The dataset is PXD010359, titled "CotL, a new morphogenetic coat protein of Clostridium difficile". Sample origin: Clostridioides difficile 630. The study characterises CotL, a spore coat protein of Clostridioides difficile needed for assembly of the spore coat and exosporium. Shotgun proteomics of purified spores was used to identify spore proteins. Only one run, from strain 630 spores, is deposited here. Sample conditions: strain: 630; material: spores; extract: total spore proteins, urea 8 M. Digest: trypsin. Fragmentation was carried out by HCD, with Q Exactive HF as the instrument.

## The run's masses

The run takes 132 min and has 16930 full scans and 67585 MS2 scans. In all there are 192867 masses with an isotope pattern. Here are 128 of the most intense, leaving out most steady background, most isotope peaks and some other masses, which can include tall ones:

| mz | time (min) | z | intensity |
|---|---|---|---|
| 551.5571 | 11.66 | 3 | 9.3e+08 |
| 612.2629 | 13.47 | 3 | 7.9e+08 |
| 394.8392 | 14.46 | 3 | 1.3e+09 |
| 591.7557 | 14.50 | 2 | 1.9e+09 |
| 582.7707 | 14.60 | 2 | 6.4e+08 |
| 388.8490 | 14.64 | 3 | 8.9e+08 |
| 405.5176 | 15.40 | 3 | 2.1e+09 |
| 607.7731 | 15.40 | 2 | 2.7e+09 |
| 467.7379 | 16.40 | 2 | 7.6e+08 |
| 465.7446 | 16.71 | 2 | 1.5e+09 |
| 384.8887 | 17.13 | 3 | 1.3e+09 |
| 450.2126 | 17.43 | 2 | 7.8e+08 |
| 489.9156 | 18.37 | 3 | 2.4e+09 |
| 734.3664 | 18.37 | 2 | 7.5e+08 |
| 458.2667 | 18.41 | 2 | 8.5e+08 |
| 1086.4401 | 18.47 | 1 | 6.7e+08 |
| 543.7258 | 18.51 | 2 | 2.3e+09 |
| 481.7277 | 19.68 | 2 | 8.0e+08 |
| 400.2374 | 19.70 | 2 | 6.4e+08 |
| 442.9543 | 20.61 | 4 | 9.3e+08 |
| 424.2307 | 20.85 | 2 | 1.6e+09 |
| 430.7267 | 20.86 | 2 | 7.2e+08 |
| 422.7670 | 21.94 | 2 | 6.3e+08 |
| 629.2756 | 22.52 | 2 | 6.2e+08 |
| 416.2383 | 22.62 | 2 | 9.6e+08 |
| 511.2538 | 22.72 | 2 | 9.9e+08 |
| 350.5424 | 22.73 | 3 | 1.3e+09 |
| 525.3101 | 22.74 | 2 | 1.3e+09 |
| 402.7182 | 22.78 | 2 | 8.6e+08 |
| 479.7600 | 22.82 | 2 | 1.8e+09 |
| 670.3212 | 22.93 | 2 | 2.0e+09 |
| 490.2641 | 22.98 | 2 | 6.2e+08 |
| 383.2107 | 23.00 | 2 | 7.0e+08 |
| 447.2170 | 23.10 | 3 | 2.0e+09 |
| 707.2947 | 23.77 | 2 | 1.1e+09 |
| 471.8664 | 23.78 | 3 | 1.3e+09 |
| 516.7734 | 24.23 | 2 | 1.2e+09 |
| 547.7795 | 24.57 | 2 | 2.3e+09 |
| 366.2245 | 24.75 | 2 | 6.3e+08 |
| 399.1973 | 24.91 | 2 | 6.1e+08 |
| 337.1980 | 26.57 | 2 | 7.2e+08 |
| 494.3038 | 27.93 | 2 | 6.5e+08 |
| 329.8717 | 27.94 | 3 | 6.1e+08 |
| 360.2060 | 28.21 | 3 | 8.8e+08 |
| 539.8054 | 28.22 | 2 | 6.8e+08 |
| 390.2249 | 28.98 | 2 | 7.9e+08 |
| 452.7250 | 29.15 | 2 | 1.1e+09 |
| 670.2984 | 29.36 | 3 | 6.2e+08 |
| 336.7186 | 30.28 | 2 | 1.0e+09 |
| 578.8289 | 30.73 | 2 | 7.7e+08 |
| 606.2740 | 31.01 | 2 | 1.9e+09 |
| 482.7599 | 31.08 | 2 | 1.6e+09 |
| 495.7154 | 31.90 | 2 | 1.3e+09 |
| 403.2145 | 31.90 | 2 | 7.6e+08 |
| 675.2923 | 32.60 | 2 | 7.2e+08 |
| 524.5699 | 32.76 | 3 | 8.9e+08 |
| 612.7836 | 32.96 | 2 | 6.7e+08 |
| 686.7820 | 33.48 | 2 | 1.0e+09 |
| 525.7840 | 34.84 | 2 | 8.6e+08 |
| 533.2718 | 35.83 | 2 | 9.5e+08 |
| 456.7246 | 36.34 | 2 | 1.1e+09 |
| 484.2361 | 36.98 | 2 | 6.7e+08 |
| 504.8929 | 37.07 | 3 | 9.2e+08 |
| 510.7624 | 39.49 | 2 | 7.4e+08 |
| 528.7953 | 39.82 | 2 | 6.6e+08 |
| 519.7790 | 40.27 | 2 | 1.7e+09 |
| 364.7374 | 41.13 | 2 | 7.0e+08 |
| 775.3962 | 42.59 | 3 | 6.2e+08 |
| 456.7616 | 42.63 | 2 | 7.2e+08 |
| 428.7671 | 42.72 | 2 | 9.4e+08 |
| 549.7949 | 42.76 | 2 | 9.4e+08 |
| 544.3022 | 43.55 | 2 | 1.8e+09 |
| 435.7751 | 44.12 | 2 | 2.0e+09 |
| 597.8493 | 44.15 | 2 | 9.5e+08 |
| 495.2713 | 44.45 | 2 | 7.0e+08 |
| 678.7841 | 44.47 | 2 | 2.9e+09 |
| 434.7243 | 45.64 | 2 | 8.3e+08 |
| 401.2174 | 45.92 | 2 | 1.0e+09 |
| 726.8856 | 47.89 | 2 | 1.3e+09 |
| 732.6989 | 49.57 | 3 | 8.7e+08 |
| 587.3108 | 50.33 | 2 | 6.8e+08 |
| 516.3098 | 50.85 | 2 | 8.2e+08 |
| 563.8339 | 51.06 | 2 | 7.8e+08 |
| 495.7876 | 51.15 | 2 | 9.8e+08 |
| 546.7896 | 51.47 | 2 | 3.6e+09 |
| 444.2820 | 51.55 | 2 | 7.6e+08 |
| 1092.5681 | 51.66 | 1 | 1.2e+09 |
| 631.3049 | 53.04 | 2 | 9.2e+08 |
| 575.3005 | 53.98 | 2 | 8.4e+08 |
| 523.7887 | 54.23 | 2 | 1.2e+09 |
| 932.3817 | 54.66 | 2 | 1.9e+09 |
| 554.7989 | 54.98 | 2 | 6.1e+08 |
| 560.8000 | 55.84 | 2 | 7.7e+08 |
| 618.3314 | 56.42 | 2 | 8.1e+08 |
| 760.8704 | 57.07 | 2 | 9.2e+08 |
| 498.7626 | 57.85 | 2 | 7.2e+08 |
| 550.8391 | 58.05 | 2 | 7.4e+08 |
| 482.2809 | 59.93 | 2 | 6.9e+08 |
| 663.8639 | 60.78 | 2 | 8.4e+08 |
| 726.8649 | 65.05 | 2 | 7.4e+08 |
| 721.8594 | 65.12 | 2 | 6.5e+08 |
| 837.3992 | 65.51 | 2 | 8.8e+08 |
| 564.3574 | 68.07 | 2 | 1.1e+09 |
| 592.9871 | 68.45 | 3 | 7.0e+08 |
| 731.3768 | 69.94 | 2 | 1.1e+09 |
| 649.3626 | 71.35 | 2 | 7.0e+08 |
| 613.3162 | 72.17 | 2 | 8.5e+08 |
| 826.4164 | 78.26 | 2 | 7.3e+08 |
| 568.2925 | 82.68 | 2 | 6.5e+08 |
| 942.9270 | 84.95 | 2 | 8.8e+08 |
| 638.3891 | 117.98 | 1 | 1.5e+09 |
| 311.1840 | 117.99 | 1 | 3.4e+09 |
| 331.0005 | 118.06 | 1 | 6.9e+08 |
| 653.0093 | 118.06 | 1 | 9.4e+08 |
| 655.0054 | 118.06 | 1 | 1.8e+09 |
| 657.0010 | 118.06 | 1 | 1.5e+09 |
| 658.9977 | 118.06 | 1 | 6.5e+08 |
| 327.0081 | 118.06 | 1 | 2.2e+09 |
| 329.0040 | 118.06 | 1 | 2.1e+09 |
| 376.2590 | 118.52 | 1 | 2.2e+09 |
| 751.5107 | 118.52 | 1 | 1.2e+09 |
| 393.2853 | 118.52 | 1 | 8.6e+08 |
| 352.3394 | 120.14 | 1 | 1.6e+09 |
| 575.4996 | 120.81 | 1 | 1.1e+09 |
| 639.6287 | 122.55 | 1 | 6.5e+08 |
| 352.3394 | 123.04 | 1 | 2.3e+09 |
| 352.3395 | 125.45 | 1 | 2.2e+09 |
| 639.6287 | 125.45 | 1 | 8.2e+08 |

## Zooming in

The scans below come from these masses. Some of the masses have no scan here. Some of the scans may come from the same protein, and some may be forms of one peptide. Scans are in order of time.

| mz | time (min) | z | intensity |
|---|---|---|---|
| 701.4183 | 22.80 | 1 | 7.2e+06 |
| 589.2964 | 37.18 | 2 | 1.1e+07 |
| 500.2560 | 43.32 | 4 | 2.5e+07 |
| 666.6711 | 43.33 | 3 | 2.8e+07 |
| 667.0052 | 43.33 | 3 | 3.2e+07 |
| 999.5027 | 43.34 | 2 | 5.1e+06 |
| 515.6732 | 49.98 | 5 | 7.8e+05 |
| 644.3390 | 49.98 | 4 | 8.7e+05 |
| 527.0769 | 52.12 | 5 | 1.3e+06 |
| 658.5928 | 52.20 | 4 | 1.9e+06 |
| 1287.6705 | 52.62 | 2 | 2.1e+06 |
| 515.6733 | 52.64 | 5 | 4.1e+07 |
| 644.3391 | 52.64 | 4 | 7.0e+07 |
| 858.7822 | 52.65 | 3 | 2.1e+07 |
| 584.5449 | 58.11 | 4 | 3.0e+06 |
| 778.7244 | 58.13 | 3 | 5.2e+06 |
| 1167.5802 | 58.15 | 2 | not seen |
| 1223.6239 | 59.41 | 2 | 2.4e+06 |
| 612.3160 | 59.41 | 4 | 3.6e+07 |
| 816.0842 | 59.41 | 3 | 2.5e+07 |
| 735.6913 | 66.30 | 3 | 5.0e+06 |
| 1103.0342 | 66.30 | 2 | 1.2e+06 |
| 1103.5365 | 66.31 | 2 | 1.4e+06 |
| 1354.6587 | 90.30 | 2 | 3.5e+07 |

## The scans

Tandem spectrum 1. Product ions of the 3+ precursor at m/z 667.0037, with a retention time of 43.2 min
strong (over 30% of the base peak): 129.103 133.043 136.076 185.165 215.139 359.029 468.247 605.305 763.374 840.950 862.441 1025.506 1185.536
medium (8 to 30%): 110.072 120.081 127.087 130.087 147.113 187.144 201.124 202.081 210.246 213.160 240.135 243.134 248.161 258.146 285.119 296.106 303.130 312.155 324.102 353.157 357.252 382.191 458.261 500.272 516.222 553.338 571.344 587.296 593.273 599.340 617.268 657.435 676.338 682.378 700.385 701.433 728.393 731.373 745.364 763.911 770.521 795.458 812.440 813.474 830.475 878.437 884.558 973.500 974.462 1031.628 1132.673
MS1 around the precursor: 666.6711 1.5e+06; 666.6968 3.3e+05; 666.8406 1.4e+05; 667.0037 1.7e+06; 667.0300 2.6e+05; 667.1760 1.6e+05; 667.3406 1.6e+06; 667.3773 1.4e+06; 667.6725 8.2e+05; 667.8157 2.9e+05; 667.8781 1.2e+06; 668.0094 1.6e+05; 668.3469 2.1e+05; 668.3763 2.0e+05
Possible peptides:
* LEKEVTIC(+57.02)YVSAHGYTK as its M+1 isotope (prob. 99%)
Protein: Oxidoreductase (CD630_16230, Q186H7)
Peak labels: 763.374 = y7+, 129.103 = y1-H2O+, 136.076 = Imm-Y, 862.441 = y8+, 1025.506 = y9+, 215.139 = a2+, 133.043 = Imm-C(cam), 468.247 = y4+, 1185.536 = y10+, 605.305 = y5+, 147.113 = y1+, 700.385 = b6+, 240.135 = EK-H2O internal, 676.338 = y6+, 500.272 = b4+, 110.072 = Imm-H, 130.087 = y1-NH3+, 813.474 = b7+, 296.106 = C(+57.02)Y-CO internal, 571.344 = a5+, 248.161 = y2+, 243.134 = b2+, 878.437 = y15++, 201.124 = VT internal, 382.191 = y7++, 682.378 = b6-H2O+, 587.296 = y5-H2O+, 973.500 = b8+, 258.146 = EK internal, 599.340 = b5+, 593.273 = y10++, 324.102 = C(+57.02)Y internal, 745.364 = y7-H2O+, 795.458 = b7-H2O+, 458.261 = KEVT internal, 353.157 = SAHG internal

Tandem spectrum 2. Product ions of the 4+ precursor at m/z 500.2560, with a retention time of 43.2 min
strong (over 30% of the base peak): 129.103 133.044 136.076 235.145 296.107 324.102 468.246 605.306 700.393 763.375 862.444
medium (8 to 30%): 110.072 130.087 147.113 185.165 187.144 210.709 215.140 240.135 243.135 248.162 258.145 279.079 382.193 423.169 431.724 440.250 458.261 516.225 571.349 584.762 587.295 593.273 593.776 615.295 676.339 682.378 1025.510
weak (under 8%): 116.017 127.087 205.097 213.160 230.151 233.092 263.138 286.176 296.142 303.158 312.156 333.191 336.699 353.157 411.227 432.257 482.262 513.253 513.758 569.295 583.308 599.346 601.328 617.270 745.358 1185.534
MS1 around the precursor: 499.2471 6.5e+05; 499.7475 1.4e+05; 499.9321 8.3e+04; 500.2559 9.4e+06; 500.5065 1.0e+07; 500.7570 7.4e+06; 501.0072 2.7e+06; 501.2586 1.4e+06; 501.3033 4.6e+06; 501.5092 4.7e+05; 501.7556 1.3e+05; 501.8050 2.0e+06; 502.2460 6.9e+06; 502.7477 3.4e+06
Possible peptides:
* LEKEVTIC(+57.02)YVSAHGYTK (prob. 99%)
Protein: Oxidoreductase (CD630_16230, Q186H7)
Peak labels: 763.375 = y7+, 296.107 = C(+57.02)Y-CO internal, 136.076 = Imm-Y, 862.444 = y8+, 324.102 = C(+57.02)Y internal, 129.103 = y1-H2O+, 133.044 = Imm-C(cam), 235.145 = YV-CO internal, 468.246 = y4+, 605.306 = y5+, 700.393 = b6+, 682.378 = b6-H2O+, 382.193 = y7++, 110.072 = Imm-H, 676.339 = y6+, 240.135 = EK-H2O internal, 1025.510 = y9+, 423.169 = C(+57.02)YV internal, 215.140 = a2+, 431.724 = y8++, 584.762 = y10-NH3++, 593.776 = y10++ iso1, 248.162 = y2+, 147.113 = y1+, 593.273 = y10++, 458.261 = KEVT internal, 130.087 = y1-NH3+, 571.349 = a5+, 587.295 = y5-H2O+, 258.145 = EK internal, 243.135 = b2+, 353.157 = SAHG internal, 1185.534 = y10+, 599.346 = b5+, 513.758 = y9++ iso1, 482.262 = b4-H2O+, 745.358 = y7-H2O+, 513.253 = y9++, 303.158 = y5++, 411.227 = y3+, 263.138 = YV internal, 230.151 = y2-H2O+

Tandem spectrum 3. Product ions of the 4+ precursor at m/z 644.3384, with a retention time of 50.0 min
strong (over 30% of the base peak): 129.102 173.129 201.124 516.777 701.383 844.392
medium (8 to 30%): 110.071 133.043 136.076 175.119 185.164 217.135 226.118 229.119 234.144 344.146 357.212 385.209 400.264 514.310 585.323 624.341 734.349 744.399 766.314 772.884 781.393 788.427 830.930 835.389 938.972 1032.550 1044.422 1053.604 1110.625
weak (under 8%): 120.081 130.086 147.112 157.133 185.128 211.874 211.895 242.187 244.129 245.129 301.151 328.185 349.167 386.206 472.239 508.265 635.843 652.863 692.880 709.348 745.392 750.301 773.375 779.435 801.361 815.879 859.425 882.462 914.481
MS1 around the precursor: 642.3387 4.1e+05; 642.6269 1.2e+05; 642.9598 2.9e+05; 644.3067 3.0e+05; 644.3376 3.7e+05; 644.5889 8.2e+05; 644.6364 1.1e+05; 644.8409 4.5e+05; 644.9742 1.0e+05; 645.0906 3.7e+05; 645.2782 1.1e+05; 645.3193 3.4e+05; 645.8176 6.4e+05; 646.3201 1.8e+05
Possible peptides:
* IKDLDIDTVC(+57.02)PGHGPVLTENPRK (prob. 99%)
Protein: Oxidoreductase (CD630_16230, Q186H7)
Peak labels: 129.102 = y1-H2O+, 701.383 = y13++, 1110.625 = y10+, 344.146 = DLD internal, 744.399 = y6+, 781.393 = y14++, 585.323 = b5+, 1053.604 = y9+, 938.972 = y17++, 133.043 = Imm-C(cam), 110.071 = Imm-H, 400.264 = y3+, 624.341 = y11++, 514.310 = y4+, 772.884 = y14-NH3++, 357.212 = b3+, 830.930 = y15++, 130.086 = y1-NH3+, 472.239 = KDLD internal, 147.112 = y1+, 859.425 = b16++, 914.481 = b8+, 692.880 = y13-NH3++, 652.863 = y12++, 242.187 = b2+

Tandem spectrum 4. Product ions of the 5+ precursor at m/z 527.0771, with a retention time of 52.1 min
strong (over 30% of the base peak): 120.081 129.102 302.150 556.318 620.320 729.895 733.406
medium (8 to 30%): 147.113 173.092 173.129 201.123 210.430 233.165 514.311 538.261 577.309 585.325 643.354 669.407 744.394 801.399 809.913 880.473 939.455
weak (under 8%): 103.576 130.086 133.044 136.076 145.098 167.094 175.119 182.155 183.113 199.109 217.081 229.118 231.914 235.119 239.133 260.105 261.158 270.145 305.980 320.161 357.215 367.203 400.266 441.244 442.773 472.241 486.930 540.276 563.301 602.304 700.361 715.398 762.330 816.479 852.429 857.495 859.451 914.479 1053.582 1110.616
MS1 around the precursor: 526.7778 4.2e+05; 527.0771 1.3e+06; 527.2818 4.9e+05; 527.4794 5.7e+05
Against scan 3, the neutral mass is about 57.02 Da heavier. Recurring here: that scan's b3+, b5+, b8+, y1+, y3+, y4+, y6+ and y10+. Moved by the same mass, divided by the ion's charge: that scan's y13++ to 729.895, y14++ to 809.913, y15++ to 859.451.
Possible peptides:
* IKDLDIDTVC(+57.02)PGH(+57.02)GPVLTENPRK (prob. 70%)
* anything else (prob. 30%)
Protein: Oxidoreductase (CD630_16230, Q186H7), if the peptide is right
Peak labels: 729.895 = y13++, 129.102 = y1-H2O+, 809.913 = y14++, 585.325 = b5+, 744.394 = y6+, 643.354 = y5+, 147.113 = y1+, 801.399 = y14-NH3++, 514.311 = y4+, 472.241 = KDLD internal, 486.930 = y13+++, 133.044 = Imm-C(cam), 540.276 = y14+++, 400.266 = y3+, 357.215 = b3+, 1110.616 = y10+, 859.451 = y15++, 130.086 = y1-NH3+, 914.479 = b8+, 857.495 = y7+, 602.304 = PGH(+57.02)GPV internal

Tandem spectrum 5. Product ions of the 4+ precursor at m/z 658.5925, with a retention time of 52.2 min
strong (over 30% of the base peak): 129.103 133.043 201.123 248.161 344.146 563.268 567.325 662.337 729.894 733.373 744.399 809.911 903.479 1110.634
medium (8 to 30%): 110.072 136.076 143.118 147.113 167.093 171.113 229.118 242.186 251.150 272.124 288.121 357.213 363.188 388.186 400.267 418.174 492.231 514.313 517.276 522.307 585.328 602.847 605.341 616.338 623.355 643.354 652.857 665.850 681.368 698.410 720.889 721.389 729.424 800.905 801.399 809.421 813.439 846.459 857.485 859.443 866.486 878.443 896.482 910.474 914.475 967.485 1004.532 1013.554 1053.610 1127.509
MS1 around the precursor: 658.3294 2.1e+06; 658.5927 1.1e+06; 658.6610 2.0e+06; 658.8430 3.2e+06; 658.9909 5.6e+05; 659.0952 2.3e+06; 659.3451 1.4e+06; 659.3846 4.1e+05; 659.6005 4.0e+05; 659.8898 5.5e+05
Relative to scan 3, this peptide measures about 57.02 Da heavier. Shared peaks include that scan's b5+, b8+, y1+, y3+, y4+, y6+, y9+ and y10+. Shifted by that mass, divided by the ion's charge: scan 3's y11++ to 652.857, y12++ to 681.368, y13++ to 729.894, y14++ to 809.911, y15++ to 859.443.
Possible peptides:
* IKDLDIDTVC(+57.02)PGH(+57.02)GPVLTENPRK (prob. 75%)
* anything else (prob. 25%)
Protein: Oxidoreductase (CD630_16230, Q186H7), if the peptide is right
Peak labels: 129.103 = y1-H2O+, 729.894 = y13++, 809.911 = y14++, 201.123 = TV internal, 133.043 = Imm-C(cam), 1110.634 = y10+, 744.399 = y6+, 344.146 = DLD internal, 801.399 = y14-NH3++, 652.857 = y11++, 967.485 = y17++, 585.328 = b5+, 229.118 = DL internal, 514.313 = y4+, 914.475 = b8+, 643.354 = y5+, 1053.610 = y9+, 242.186 = b2+, 400.267 = y3+, 859.443 = y15++, 857.485 = y7+, 813.439 = b7+, 896.482 = b8-H2O+, 357.213 = b3+, 698.410 = b6+, 681.368 = y12++, 147.113 = y1+, 721.389 = y13-NH3++, 1013.554 = b9+, 110.072 = Imm-H, 800.905 = y14-H2O++, 720.889 = y13-H2O++

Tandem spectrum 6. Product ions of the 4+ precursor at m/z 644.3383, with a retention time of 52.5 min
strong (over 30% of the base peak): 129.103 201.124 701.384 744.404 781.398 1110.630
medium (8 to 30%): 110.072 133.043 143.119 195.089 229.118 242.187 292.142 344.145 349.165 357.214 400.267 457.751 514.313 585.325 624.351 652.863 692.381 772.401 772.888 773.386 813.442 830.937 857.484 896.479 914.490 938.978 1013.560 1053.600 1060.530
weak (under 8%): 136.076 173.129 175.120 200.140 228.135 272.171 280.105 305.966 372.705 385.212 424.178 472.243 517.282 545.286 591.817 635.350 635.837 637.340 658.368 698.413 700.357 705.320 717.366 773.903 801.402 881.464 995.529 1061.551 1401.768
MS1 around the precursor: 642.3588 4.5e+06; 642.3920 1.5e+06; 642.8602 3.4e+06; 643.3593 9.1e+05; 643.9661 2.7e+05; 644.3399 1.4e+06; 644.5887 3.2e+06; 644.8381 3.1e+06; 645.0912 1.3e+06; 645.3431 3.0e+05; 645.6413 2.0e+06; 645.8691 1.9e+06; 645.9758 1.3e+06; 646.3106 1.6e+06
The same precursor as scan 3, but 3 min later. Shared peaks include scan 3's y9+, y10+, y11++, y12++, y13++, y14++, y15++ and y17++.
Possible peptides:
* IKDLDIDTVC(+57.02)PGHGPVLTENPRK (prob. 99%)
Protein: Oxidoreductase (CD630_16230, Q186H7)
Peak labels: 129.103 = y1-H2O+, 701.384 = y13++, 201.124 = TV internal, 781.398 = y14++, 1110.630 = y10+, 744.404 = y6+, 344.145 = DLD internal, 133.043 = Imm-C(cam), 1053.600 = y9+, 229.118 = DL internal, 624.351 = y11++, 514.313 = y4+, 110.072 = Imm-H, 400.267 = y3+, 585.325 = b5+, 692.381 = y13-H2O++, 773.386 = y14-NH3++ iso1, 938.978 = y17++, 357.214 = b3+, 857.484 = y7+, 914.490 = b8+, 772.888 = y14-NH3++, 813.442 = b7+, 1013.560 = b9+, 772.401 = y14-H2O++, 652.863 = y12++, 896.479 = b8-H2O+, 242.187 = b2+, 830.937 = y15++, 195.089 = GH internal, 292.142 = PGH internal, 349.165 = PGHG internal, 457.751 = b8++, 881.464 = y16++, 801.402 = b15-NH3++, 995.529 = y18++, 472.243 = KDLD internal, 173.129 = TV-CO internal, 1401.768 = y13+, 545.286 = PGHGPV internal, 698.413 = b6+, 372.705 = y6++

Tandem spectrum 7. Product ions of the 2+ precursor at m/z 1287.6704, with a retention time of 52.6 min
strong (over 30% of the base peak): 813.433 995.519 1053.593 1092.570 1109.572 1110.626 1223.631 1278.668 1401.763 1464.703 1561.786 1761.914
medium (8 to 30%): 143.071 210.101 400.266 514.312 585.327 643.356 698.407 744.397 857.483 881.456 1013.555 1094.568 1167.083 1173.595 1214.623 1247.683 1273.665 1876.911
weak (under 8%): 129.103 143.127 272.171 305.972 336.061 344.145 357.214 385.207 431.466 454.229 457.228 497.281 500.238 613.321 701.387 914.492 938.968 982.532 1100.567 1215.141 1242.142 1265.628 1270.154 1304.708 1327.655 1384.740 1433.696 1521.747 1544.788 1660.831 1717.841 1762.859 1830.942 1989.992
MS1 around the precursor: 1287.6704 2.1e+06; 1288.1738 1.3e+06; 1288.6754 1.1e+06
Same neutral mass as scan 3, at another charge, but 3 min later. The peaks in common include scan 3's b8+, y3+, y4+, y6+, y9+, y10+, y13++ and y17++.
Possible peptides:
* IKDLDIDTVC(+57.02)PGHGPVLTENPRK (prob. 98%)
Protein: Oxidoreductase (CD630_16230, Q186H7)
Peak labels: 1401.763 = y13+, 1110.626 = y10+, 1561.786 = y14+, 1278.668 = parent-H2O++, 995.519 = y18++, 1109.572 = y20++, 1464.703 = b13+, 813.433 = b7+, 1053.593 = y9+, 1761.914 = y16+, 585.327 = b5+, 1173.595 = b10+, 1013.555 = b9+, 514.312 = y4+, 744.397 = y6+, 400.266 = y3+, 857.483 = y7+, 1247.683 = y11+, 1167.083 = y21++, 698.407 = b6+, 643.356 = y5+, 881.456 = y16++, 1876.911 = y17+, 1214.623 = b22++, 1521.747 = b14+, 1304.708 = y12+, 1717.841 = b16+, 357.214 = b3+, 701.387 = y13++, 1660.831 = y15+, 1327.655 = b12+, 129.103 = y1-H2O+, 457.228 = DLDI internal, 344.145 = DLD internal, 1100.567 = y20-H2O++, 1544.788 = y14-NH3+, 914.492 = b8+, 1384.740 = y13-NH3+, 1989.992 = y18+, 497.281 = y4-NH3+, 938.968 = y17++, 1830.942 = b17+

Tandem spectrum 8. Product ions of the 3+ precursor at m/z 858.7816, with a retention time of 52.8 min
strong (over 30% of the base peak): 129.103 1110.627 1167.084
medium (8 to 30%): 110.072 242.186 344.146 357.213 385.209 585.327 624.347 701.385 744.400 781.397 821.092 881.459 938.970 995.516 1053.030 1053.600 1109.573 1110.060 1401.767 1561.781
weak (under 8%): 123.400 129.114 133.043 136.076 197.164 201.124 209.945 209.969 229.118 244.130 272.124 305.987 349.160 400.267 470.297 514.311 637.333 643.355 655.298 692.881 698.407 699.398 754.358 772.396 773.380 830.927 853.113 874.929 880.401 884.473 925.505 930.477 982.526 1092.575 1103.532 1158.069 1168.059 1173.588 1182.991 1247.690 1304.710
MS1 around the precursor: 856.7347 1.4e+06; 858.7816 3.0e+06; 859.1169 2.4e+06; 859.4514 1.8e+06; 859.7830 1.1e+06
The same neutral mass as scan 6, at another charge and at about the same time. Shared peaks include that scan's y11++, y13+, y13++, y14++, y15++, y16++, y17++ and y18++.
Possible peptides:
* IKDLDIDTVC(+57.02)PGHGPVLTENPRK (prob. 99%)
Protein: Oxidoreductase (CD630_16230, Q186H7)
Peak labels: 129.103 = y1-H2O+, 1110.627 = y10+, 1167.084 = y21++, 1053.600 = y9+, 701.385 = y13++, 995.516 = y18++, 1401.767 = y13+, 938.970 = y17++, 881.459 = y16++, 1053.030 = y19++, 357.213 = b3+, 821.092 = y22+++, 781.397 = y14++, 110.072 = Imm-H, 242.186 = b2+, 1109.573 = y20++, 585.327 = b5+, 744.400 = y6+, 624.347 = y11++, 1561.781 = y14+, 344.146 = DLD internal, 1158.069 = y21-H2O++, 514.311 = y4+, 830.927 = y15++, 400.267 = y3+, 698.407 = b6+, 201.124 = TV internal, 772.396 = y14-H2O++, 470.297 = b4+, 229.118 = DL internal, 1173.588 = b10+, 1247.690 = y11+, 129.114 = Imm-R, 133.043 = Imm-C(cam), 244.130 = KD internal, 643.355 = y5+, 1304.710 = y12+, 349.160 = PGHG internal, 853.113 = parent-NH3+++

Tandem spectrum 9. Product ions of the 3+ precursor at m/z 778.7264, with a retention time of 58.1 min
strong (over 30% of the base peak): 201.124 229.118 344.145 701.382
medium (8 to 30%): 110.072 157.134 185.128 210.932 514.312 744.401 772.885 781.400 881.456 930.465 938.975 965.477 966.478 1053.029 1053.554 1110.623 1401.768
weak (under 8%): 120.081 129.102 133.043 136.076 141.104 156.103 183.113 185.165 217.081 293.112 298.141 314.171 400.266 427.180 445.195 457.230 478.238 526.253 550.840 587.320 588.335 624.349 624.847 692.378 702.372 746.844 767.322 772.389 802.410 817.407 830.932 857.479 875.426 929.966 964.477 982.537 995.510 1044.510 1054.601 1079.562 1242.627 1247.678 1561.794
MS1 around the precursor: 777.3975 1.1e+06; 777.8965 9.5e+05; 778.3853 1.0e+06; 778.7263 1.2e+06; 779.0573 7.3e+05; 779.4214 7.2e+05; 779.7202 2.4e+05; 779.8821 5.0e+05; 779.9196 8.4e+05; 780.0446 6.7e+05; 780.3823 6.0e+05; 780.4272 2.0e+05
Possible peptides:
* DLDIDTVC(+57.02)PGHGPVLTENPRK as its M+1 isotope (prob. 99%)
Protein: Oxidoreductase (CD630_16230, Q186H7)
Peak labels: 201.124 = a2+, 344.145 = b3+, 229.118 = b2+, 701.382 = y13++, 938.975 = y17++, 1110.623 = y10+, 781.400 = y14++, 881.456 = y16++, 1401.768 = y13+, 772.885 = y14-NH3++, 930.465 = y17-NH3++, 1053.029 = y19++, 110.072 = Imm-H, 744.401 = y6+, 514.312 = y4+, 624.847 = y11++ iso1, 830.932 = y15++, 857.479 = y7+, 1247.678 = y11+, 129.102 = y1-H2O+, 995.510 = y18++, 929.966 = y17-H2O++, 457.230 = b4+, 1561.794 = y14+, 400.266 = y3+, 1044.510 = y19-NH3++, 692.378 = y13-H2O++, 624.349 = y11++, 772.389 = parent-H2O+++, 445.195 = DIDT internal, 133.043 = Imm-C(cam), 217.081 = DT internal

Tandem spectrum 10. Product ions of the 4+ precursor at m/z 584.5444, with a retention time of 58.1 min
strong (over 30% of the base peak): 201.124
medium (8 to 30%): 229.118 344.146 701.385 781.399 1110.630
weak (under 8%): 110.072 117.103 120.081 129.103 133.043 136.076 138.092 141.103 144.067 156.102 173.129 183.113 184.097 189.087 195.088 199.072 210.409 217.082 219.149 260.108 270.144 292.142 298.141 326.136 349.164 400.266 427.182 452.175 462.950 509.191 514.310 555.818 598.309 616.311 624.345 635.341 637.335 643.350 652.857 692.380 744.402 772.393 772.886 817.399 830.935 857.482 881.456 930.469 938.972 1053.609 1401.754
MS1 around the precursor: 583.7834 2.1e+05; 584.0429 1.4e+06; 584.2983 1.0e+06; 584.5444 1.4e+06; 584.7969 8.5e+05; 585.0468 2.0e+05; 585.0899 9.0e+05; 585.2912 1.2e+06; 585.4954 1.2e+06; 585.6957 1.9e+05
Possible peptides:
* DLDIDTVC(+57.02)PGHGPVLTENPRK as its M+2 isotope (prob. 99%)
Protein: Oxidoreductase (CD630_16230, Q186H7)
Peak labels: 201.124 = a2+, 229.118 = b2+, 701.385 = y13++, 344.146 = b3+, 1110.630 = y10+, 781.399 = y14++, 744.402 = y6+, 1053.609 = y9+, 938.972 = y17++, 217.082 = DT internal, 857.482 = y7+, 110.072 = Imm-H, 881.456 = y16++, 133.043 = Imm-C(cam), 189.087 = DT-CO internal, 624.345 = y11++, 514.310 = y4+, 772.886 = y14-NH3++, 199.072 = DT-H2O internal, 772.393 = y14-H2O++, 643.350 = y5+, 652.857 = y12++, 692.380 = y13-H2O++, 1401.754 = y13+, 195.088 = GH internal, 129.103 = y1-H2O+, 830.935 = y15++, 400.266 = y3+, 292.142 = PGH internal, 349.164 = PGHG internal, 452.175 = C(+57.02)PGH internal, 326.136 = b3-H2O+, 260.108 = VC(+57.02) internal, 555.818 = y10++

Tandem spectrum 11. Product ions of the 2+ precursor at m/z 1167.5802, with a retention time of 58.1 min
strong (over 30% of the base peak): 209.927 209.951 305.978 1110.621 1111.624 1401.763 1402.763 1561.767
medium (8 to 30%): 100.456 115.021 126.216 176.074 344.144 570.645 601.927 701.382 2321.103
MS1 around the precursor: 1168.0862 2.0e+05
Possible peptides:
* DLDIDTVC(+57.02)PGHGPVLTENPRK as its M+1 isotope (prob. 60%)
* anything else (prob. 40%)
Protein: Oxidoreductase (CD630_16230, Q186H7), if the peptide is right
Peak labels: 1402.763 = y13+ iso1, 1401.763 = y13+, 1561.767 = y14+, 1111.624 = y10+ iso1, 1110.621 = y10+, 344.144 = b3+, 701.382 = y13++

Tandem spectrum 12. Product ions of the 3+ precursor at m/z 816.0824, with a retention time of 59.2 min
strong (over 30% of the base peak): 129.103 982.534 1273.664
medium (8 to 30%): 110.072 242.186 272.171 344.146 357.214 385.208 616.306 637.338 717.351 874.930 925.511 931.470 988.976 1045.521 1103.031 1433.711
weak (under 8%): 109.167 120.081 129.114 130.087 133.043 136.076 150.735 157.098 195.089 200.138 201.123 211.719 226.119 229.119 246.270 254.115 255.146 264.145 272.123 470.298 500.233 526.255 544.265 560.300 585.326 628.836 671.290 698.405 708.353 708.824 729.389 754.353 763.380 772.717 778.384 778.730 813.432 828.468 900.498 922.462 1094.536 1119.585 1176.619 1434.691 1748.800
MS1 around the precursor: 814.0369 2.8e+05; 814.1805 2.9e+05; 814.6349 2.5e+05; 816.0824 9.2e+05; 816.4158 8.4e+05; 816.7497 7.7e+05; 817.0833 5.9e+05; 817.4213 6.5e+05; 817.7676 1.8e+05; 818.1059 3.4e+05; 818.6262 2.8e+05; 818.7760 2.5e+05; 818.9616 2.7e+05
Compared with scan 8, this peptide measures about 128.10 Da lighter. The peaks in common include scan 8's b2+, b3+, b4+, b5+ and b6+. Shifted by that mass: scan 8's y3+ to 272.171 (y2+ here), y6+ to 616.306 (y5+ here), y9+ to 925.511 (y8+ here), y10+ to 982.534 (y9+ here), y11+ to 1119.585 (y10+ here).
Possible peptides:
* IKDLDIDTVC(+57.02)PGHGPVLTENPR (prob. 99%)
Protein: Oxidoreductase (CD630_16230, Q186H7)
Peak labels: 982.534 = y9+, 1273.664 = y12+, 925.511 = y8+, 1103.031 = y20++, 717.351 = y13++, 637.338 = y12++, 357.214 = b3+, 242.186 = b2+, 1433.711 = y13+, 110.072 = Imm-H, 988.976 = y18++, 874.930 = y16++, 931.470 = y17++, 344.146 = DLD internal, 616.306 = y5+, 272.171 = y2+, 1045.521 = y19++, 729.389 = y6+, 1119.585 = y10+, 585.326 = b5+, 255.146 = y2-NH3+, 201.123 = TV internal, 1176.619 = y11+, 560.300 = y10++, 195.089 = GH internal, 133.043 = Imm-C(cam), 470.298 = b4+, 229.119 = DL internal, 813.432 = b7+, 698.405 = b6+, 1094.536 = y20-NH3++, 129.114 = Imm-R, 922.462 = y17-H2O++, 828.468 = y7+, 708.353 = y13-H2O++

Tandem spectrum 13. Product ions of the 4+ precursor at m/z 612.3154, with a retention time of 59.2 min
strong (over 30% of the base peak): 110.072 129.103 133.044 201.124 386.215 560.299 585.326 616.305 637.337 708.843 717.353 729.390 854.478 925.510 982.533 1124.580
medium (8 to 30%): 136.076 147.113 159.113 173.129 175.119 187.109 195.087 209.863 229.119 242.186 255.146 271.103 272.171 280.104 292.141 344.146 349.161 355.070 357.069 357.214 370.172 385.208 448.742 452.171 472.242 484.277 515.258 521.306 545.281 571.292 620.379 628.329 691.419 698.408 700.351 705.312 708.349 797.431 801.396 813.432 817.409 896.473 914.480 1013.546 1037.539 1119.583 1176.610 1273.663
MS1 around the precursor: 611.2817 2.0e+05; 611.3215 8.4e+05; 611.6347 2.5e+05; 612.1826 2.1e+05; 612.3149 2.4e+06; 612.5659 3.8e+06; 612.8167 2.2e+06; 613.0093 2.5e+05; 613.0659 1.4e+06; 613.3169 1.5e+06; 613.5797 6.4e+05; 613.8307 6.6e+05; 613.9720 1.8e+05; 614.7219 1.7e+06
The same neutral mass as scan 12, at another charge and at about the same time. Recurring here: that scan's y8+, y9+, y10+, y10++, y11+, y12+, y12++ and y13++.
Possible peptides:
* IKDLDIDTVC(+57.02)PGHGPVLTENPR (prob. 99%)
Protein: Oxidoreductase (CD630_16230, Q186H7)
Peak labels: 982.533 = y9+, 637.337 = y12++, 616.305 = y5+, 717.353 = y13++, 925.510 = y8+, 585.326 = b5+, 110.072 = Imm-H, 560.299 = y10++, 708.843 = y13-NH3++, 386.215 = y3+, 729.390 = y6+, 133.044 = Imm-C(cam), 201.124 = TV internal, 515.258 = y4+, 896.473 = b8-H2O+, 813.432 = b7+, 628.329 = y12-H2O++, 708.349 = y13-H2O++, 272.171 = y2+, 344.146 = DLD internal, 195.087 = GH internal, 349.161 = PGHG internal, 914.480 = b8+, 698.408 = b6+, 292.141 = PGH internal, 173.129 = TV-CO internal, 255.146 = y2-NH3+, 175.119 = y1+, 229.119 = DL internal, 452.171 = C(+57.02)PGH internal, 242.186 = b2+, 357.214 = b3+, 472.242 = KDLD internal, 545.281 = y15+++, 1273.663 = y12+, 817.409 = y15++, 1119.583 = y10+, 1176.610 = y11+, 1013.546 = b9+, 448.742 = b8-H2O++

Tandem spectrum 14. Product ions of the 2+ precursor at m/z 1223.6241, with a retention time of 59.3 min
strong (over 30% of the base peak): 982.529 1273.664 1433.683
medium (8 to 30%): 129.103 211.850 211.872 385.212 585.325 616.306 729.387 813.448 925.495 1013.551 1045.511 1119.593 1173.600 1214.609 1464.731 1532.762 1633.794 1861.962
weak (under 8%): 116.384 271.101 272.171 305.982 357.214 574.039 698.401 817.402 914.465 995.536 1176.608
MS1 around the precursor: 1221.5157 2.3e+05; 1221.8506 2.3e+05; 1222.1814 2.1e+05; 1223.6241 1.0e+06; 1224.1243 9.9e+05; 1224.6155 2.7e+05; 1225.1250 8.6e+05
The same neutral mass as scan 13, in a different charge state and at about the same time. Recurring here: that scan's y5+, y6+, y8+, y9+, y10+, y11+, y12+ and y15++.
Possible peptides:
* IKDLDIDTVC(+57.02)PGHGPVLTENPR (prob. 99%)
Protein: Oxidoreductase (CD630_16230, Q186H7)
Peak labels: 1273.664 = y12+, 982.529 = y9+, 1433.683 = y13+, 925.495 = y8+, 616.306 = y5+, 1633.794 = y15+, 585.325 = b5+, 1214.609 = parent-H2O++, 1532.762 = y14+, 813.448 = b7+, 1464.731 = b13+, 1119.593 = y10+, 1013.551 = b9+, 1173.600 = b10+, 729.387 = y6+, 1045.511 = y19++, 817.402 = y15++, 1176.608 = y11+, 272.171 = y2+, 698.401 = b6+, 914.465 = b8+, 357.214 = b3+, 995.536 = b9-H2O+

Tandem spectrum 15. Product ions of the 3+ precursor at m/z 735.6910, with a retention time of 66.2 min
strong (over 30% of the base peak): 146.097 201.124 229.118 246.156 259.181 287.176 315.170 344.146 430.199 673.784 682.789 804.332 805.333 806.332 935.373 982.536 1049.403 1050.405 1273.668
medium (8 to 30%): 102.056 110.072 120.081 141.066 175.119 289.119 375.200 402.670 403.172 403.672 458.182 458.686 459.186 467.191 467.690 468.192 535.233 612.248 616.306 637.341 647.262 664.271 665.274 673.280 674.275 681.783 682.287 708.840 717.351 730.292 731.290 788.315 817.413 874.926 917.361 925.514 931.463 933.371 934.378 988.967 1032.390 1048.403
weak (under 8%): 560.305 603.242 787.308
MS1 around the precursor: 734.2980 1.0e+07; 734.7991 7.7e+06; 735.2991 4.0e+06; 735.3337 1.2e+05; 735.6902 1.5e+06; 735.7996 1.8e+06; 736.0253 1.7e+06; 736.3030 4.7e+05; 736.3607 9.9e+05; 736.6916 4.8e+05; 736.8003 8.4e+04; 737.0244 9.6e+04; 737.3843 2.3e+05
Relative to scan 12, the neutral mass is about 241.17 Da lighter. The peaks in common include that scan's y8+, y9+, y10++, y12+, y12++, y13++, y16++ and y17++. Shifted by that mass: that scan's b4+ to 229.118 (b2+ here), b5+ to 344.146 (b3+ here).
Possible peptides:
* DLDIDTVC(+57.02)PGHGPVLTENPR (prob. 99%)
Protein: Oxidoreductase (CD630_16230, Q186H7)
Peak labels: 201.124 = a2+, 344.146 = b3+, 982.536 = y9+, 1273.668 = y12+, 229.118 = b2+, 637.341 = y12++, 717.351 = y13++, 175.119 = y1+, 874.926 = y16++, 925.514 = y8+, 817.413 = y15++, 616.306 = y5+, 931.463 = y17++, 708.840 = y13-NH3++, 110.072 = Imm-H, 102.056 = Imm-E, 560.305 = y10++

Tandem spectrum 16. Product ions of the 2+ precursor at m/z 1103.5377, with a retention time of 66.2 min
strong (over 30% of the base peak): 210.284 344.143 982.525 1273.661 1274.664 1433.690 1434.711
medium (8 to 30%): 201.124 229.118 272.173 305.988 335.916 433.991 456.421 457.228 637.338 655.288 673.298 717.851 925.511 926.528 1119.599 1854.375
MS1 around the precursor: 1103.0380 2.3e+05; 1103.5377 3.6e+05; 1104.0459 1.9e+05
Possible peptides:
* DLDIDTVC(+57.02)PGHGPVLTENPR as its M+1 isotope (prob. 99%)
Protein: Oxidoreductase (CD630_16230, Q186H7)
Peak labels: 1274.664 = y12+ iso1, 1273.661 = y12+, 982.525 = y9+, 344.143 = b3+, 1433.690 = y13+, 925.511 = y8+, 229.118 = b2+, 1119.599 = y10+, 201.124 = a2+, 673.298 = b6+, 272.173 = y2+, 457.228 = b4+, 637.338 = y12++, 655.288 = b6-H2O+

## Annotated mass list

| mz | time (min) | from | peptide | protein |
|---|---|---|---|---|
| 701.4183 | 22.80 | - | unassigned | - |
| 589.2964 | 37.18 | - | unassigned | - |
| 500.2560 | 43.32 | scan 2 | LEKEVTIC(+57.02)YVSAHGYTK | Oxidoreductase (Q186H7) |
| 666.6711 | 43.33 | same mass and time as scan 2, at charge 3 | LEKEVTIC(+57.02)YVSAHGYTK | Oxidoreductase (Q186H7) |
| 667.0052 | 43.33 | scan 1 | LEKEVTIC(+57.02)YVSAHGYTK as its M+1 isotope | Oxidoreductase (Q186H7) |
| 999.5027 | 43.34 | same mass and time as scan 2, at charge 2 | LEKEVTIC(+57.02)YVSAHGYTK | Oxidoreductase (Q186H7) |
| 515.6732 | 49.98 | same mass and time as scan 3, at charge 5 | IKDLDIDTVC(+57.02)PGHGPVLTENPRK | Oxidoreductase (Q186H7) |
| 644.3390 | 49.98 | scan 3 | IKDLDIDTVC(+57.02)PGHGPVLTENPRK | Oxidoreductase (Q186H7) |
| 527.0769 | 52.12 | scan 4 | IKDLDIDTVC(+57.02)PGH(+57.02)GPVLTENPRK (uncertain) | Oxidoreductase (Q186H7), if the peptide is right |
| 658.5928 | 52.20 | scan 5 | IKDLDIDTVC(+57.02)PGH(+57.02)GPVLTENPRK (uncertain) | Oxidoreductase (Q186H7), if the peptide is right |
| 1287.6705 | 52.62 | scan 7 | IKDLDIDTVC(+57.02)PGHGPVLTENPRK | Oxidoreductase (Q186H7) |
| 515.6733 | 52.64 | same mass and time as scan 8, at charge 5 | IKDLDIDTVC(+57.02)PGHGPVLTENPRK | Oxidoreductase (Q186H7) |
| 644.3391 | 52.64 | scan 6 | IKDLDIDTVC(+57.02)PGHGPVLTENPRK | Oxidoreductase (Q186H7) |
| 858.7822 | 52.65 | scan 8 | IKDLDIDTVC(+57.02)PGHGPVLTENPRK | Oxidoreductase (Q186H7) |
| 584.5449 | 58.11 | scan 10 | DLDIDTVC(+57.02)PGHGPVLTENPRK as its M+2 isotope | Oxidoreductase (Q186H7) |
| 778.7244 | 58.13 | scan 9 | DLDIDTVC(+57.02)PGHGPVLTENPRK as its M+1 isotope | Oxidoreductase (Q186H7) |
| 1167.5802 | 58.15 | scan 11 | DLDIDTVC(+57.02)PGHGPVLTENPRK as its M+1 isotope (uncertain) | Oxidoreductase (Q186H7), if the peptide is right |
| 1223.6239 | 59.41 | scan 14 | IKDLDIDTVC(+57.02)PGHGPVLTENPR | Oxidoreductase (Q186H7) |
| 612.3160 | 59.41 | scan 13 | IKDLDIDTVC(+57.02)PGHGPVLTENPR | Oxidoreductase (Q186H7) |
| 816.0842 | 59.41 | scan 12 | IKDLDIDTVC(+57.02)PGHGPVLTENPR | Oxidoreductase (Q186H7) |
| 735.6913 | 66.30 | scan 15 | DLDIDTVC(+57.02)PGHGPVLTENPR | Oxidoreductase (Q186H7) |
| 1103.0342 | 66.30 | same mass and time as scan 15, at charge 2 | DLDIDTVC(+57.02)PGHGPVLTENPR | Oxidoreductase (Q186H7) |
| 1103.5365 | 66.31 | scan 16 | DLDIDTVC(+57.02)PGHGPVLTENPR as its M+1 isotope | Oxidoreductase (Q186H7) |
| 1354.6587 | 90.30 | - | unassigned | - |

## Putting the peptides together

- Scans 1, 2, 3, 6, 7, 8, 9, 10, 12, 13, 14, 15 and 16: 5 peptides of Oxidoreductase (CD630_16230, Q186H7). These scans cover residues 217-239 and 255-271 of its 843 residues. Scans 4, 5 and 11 may belong here too.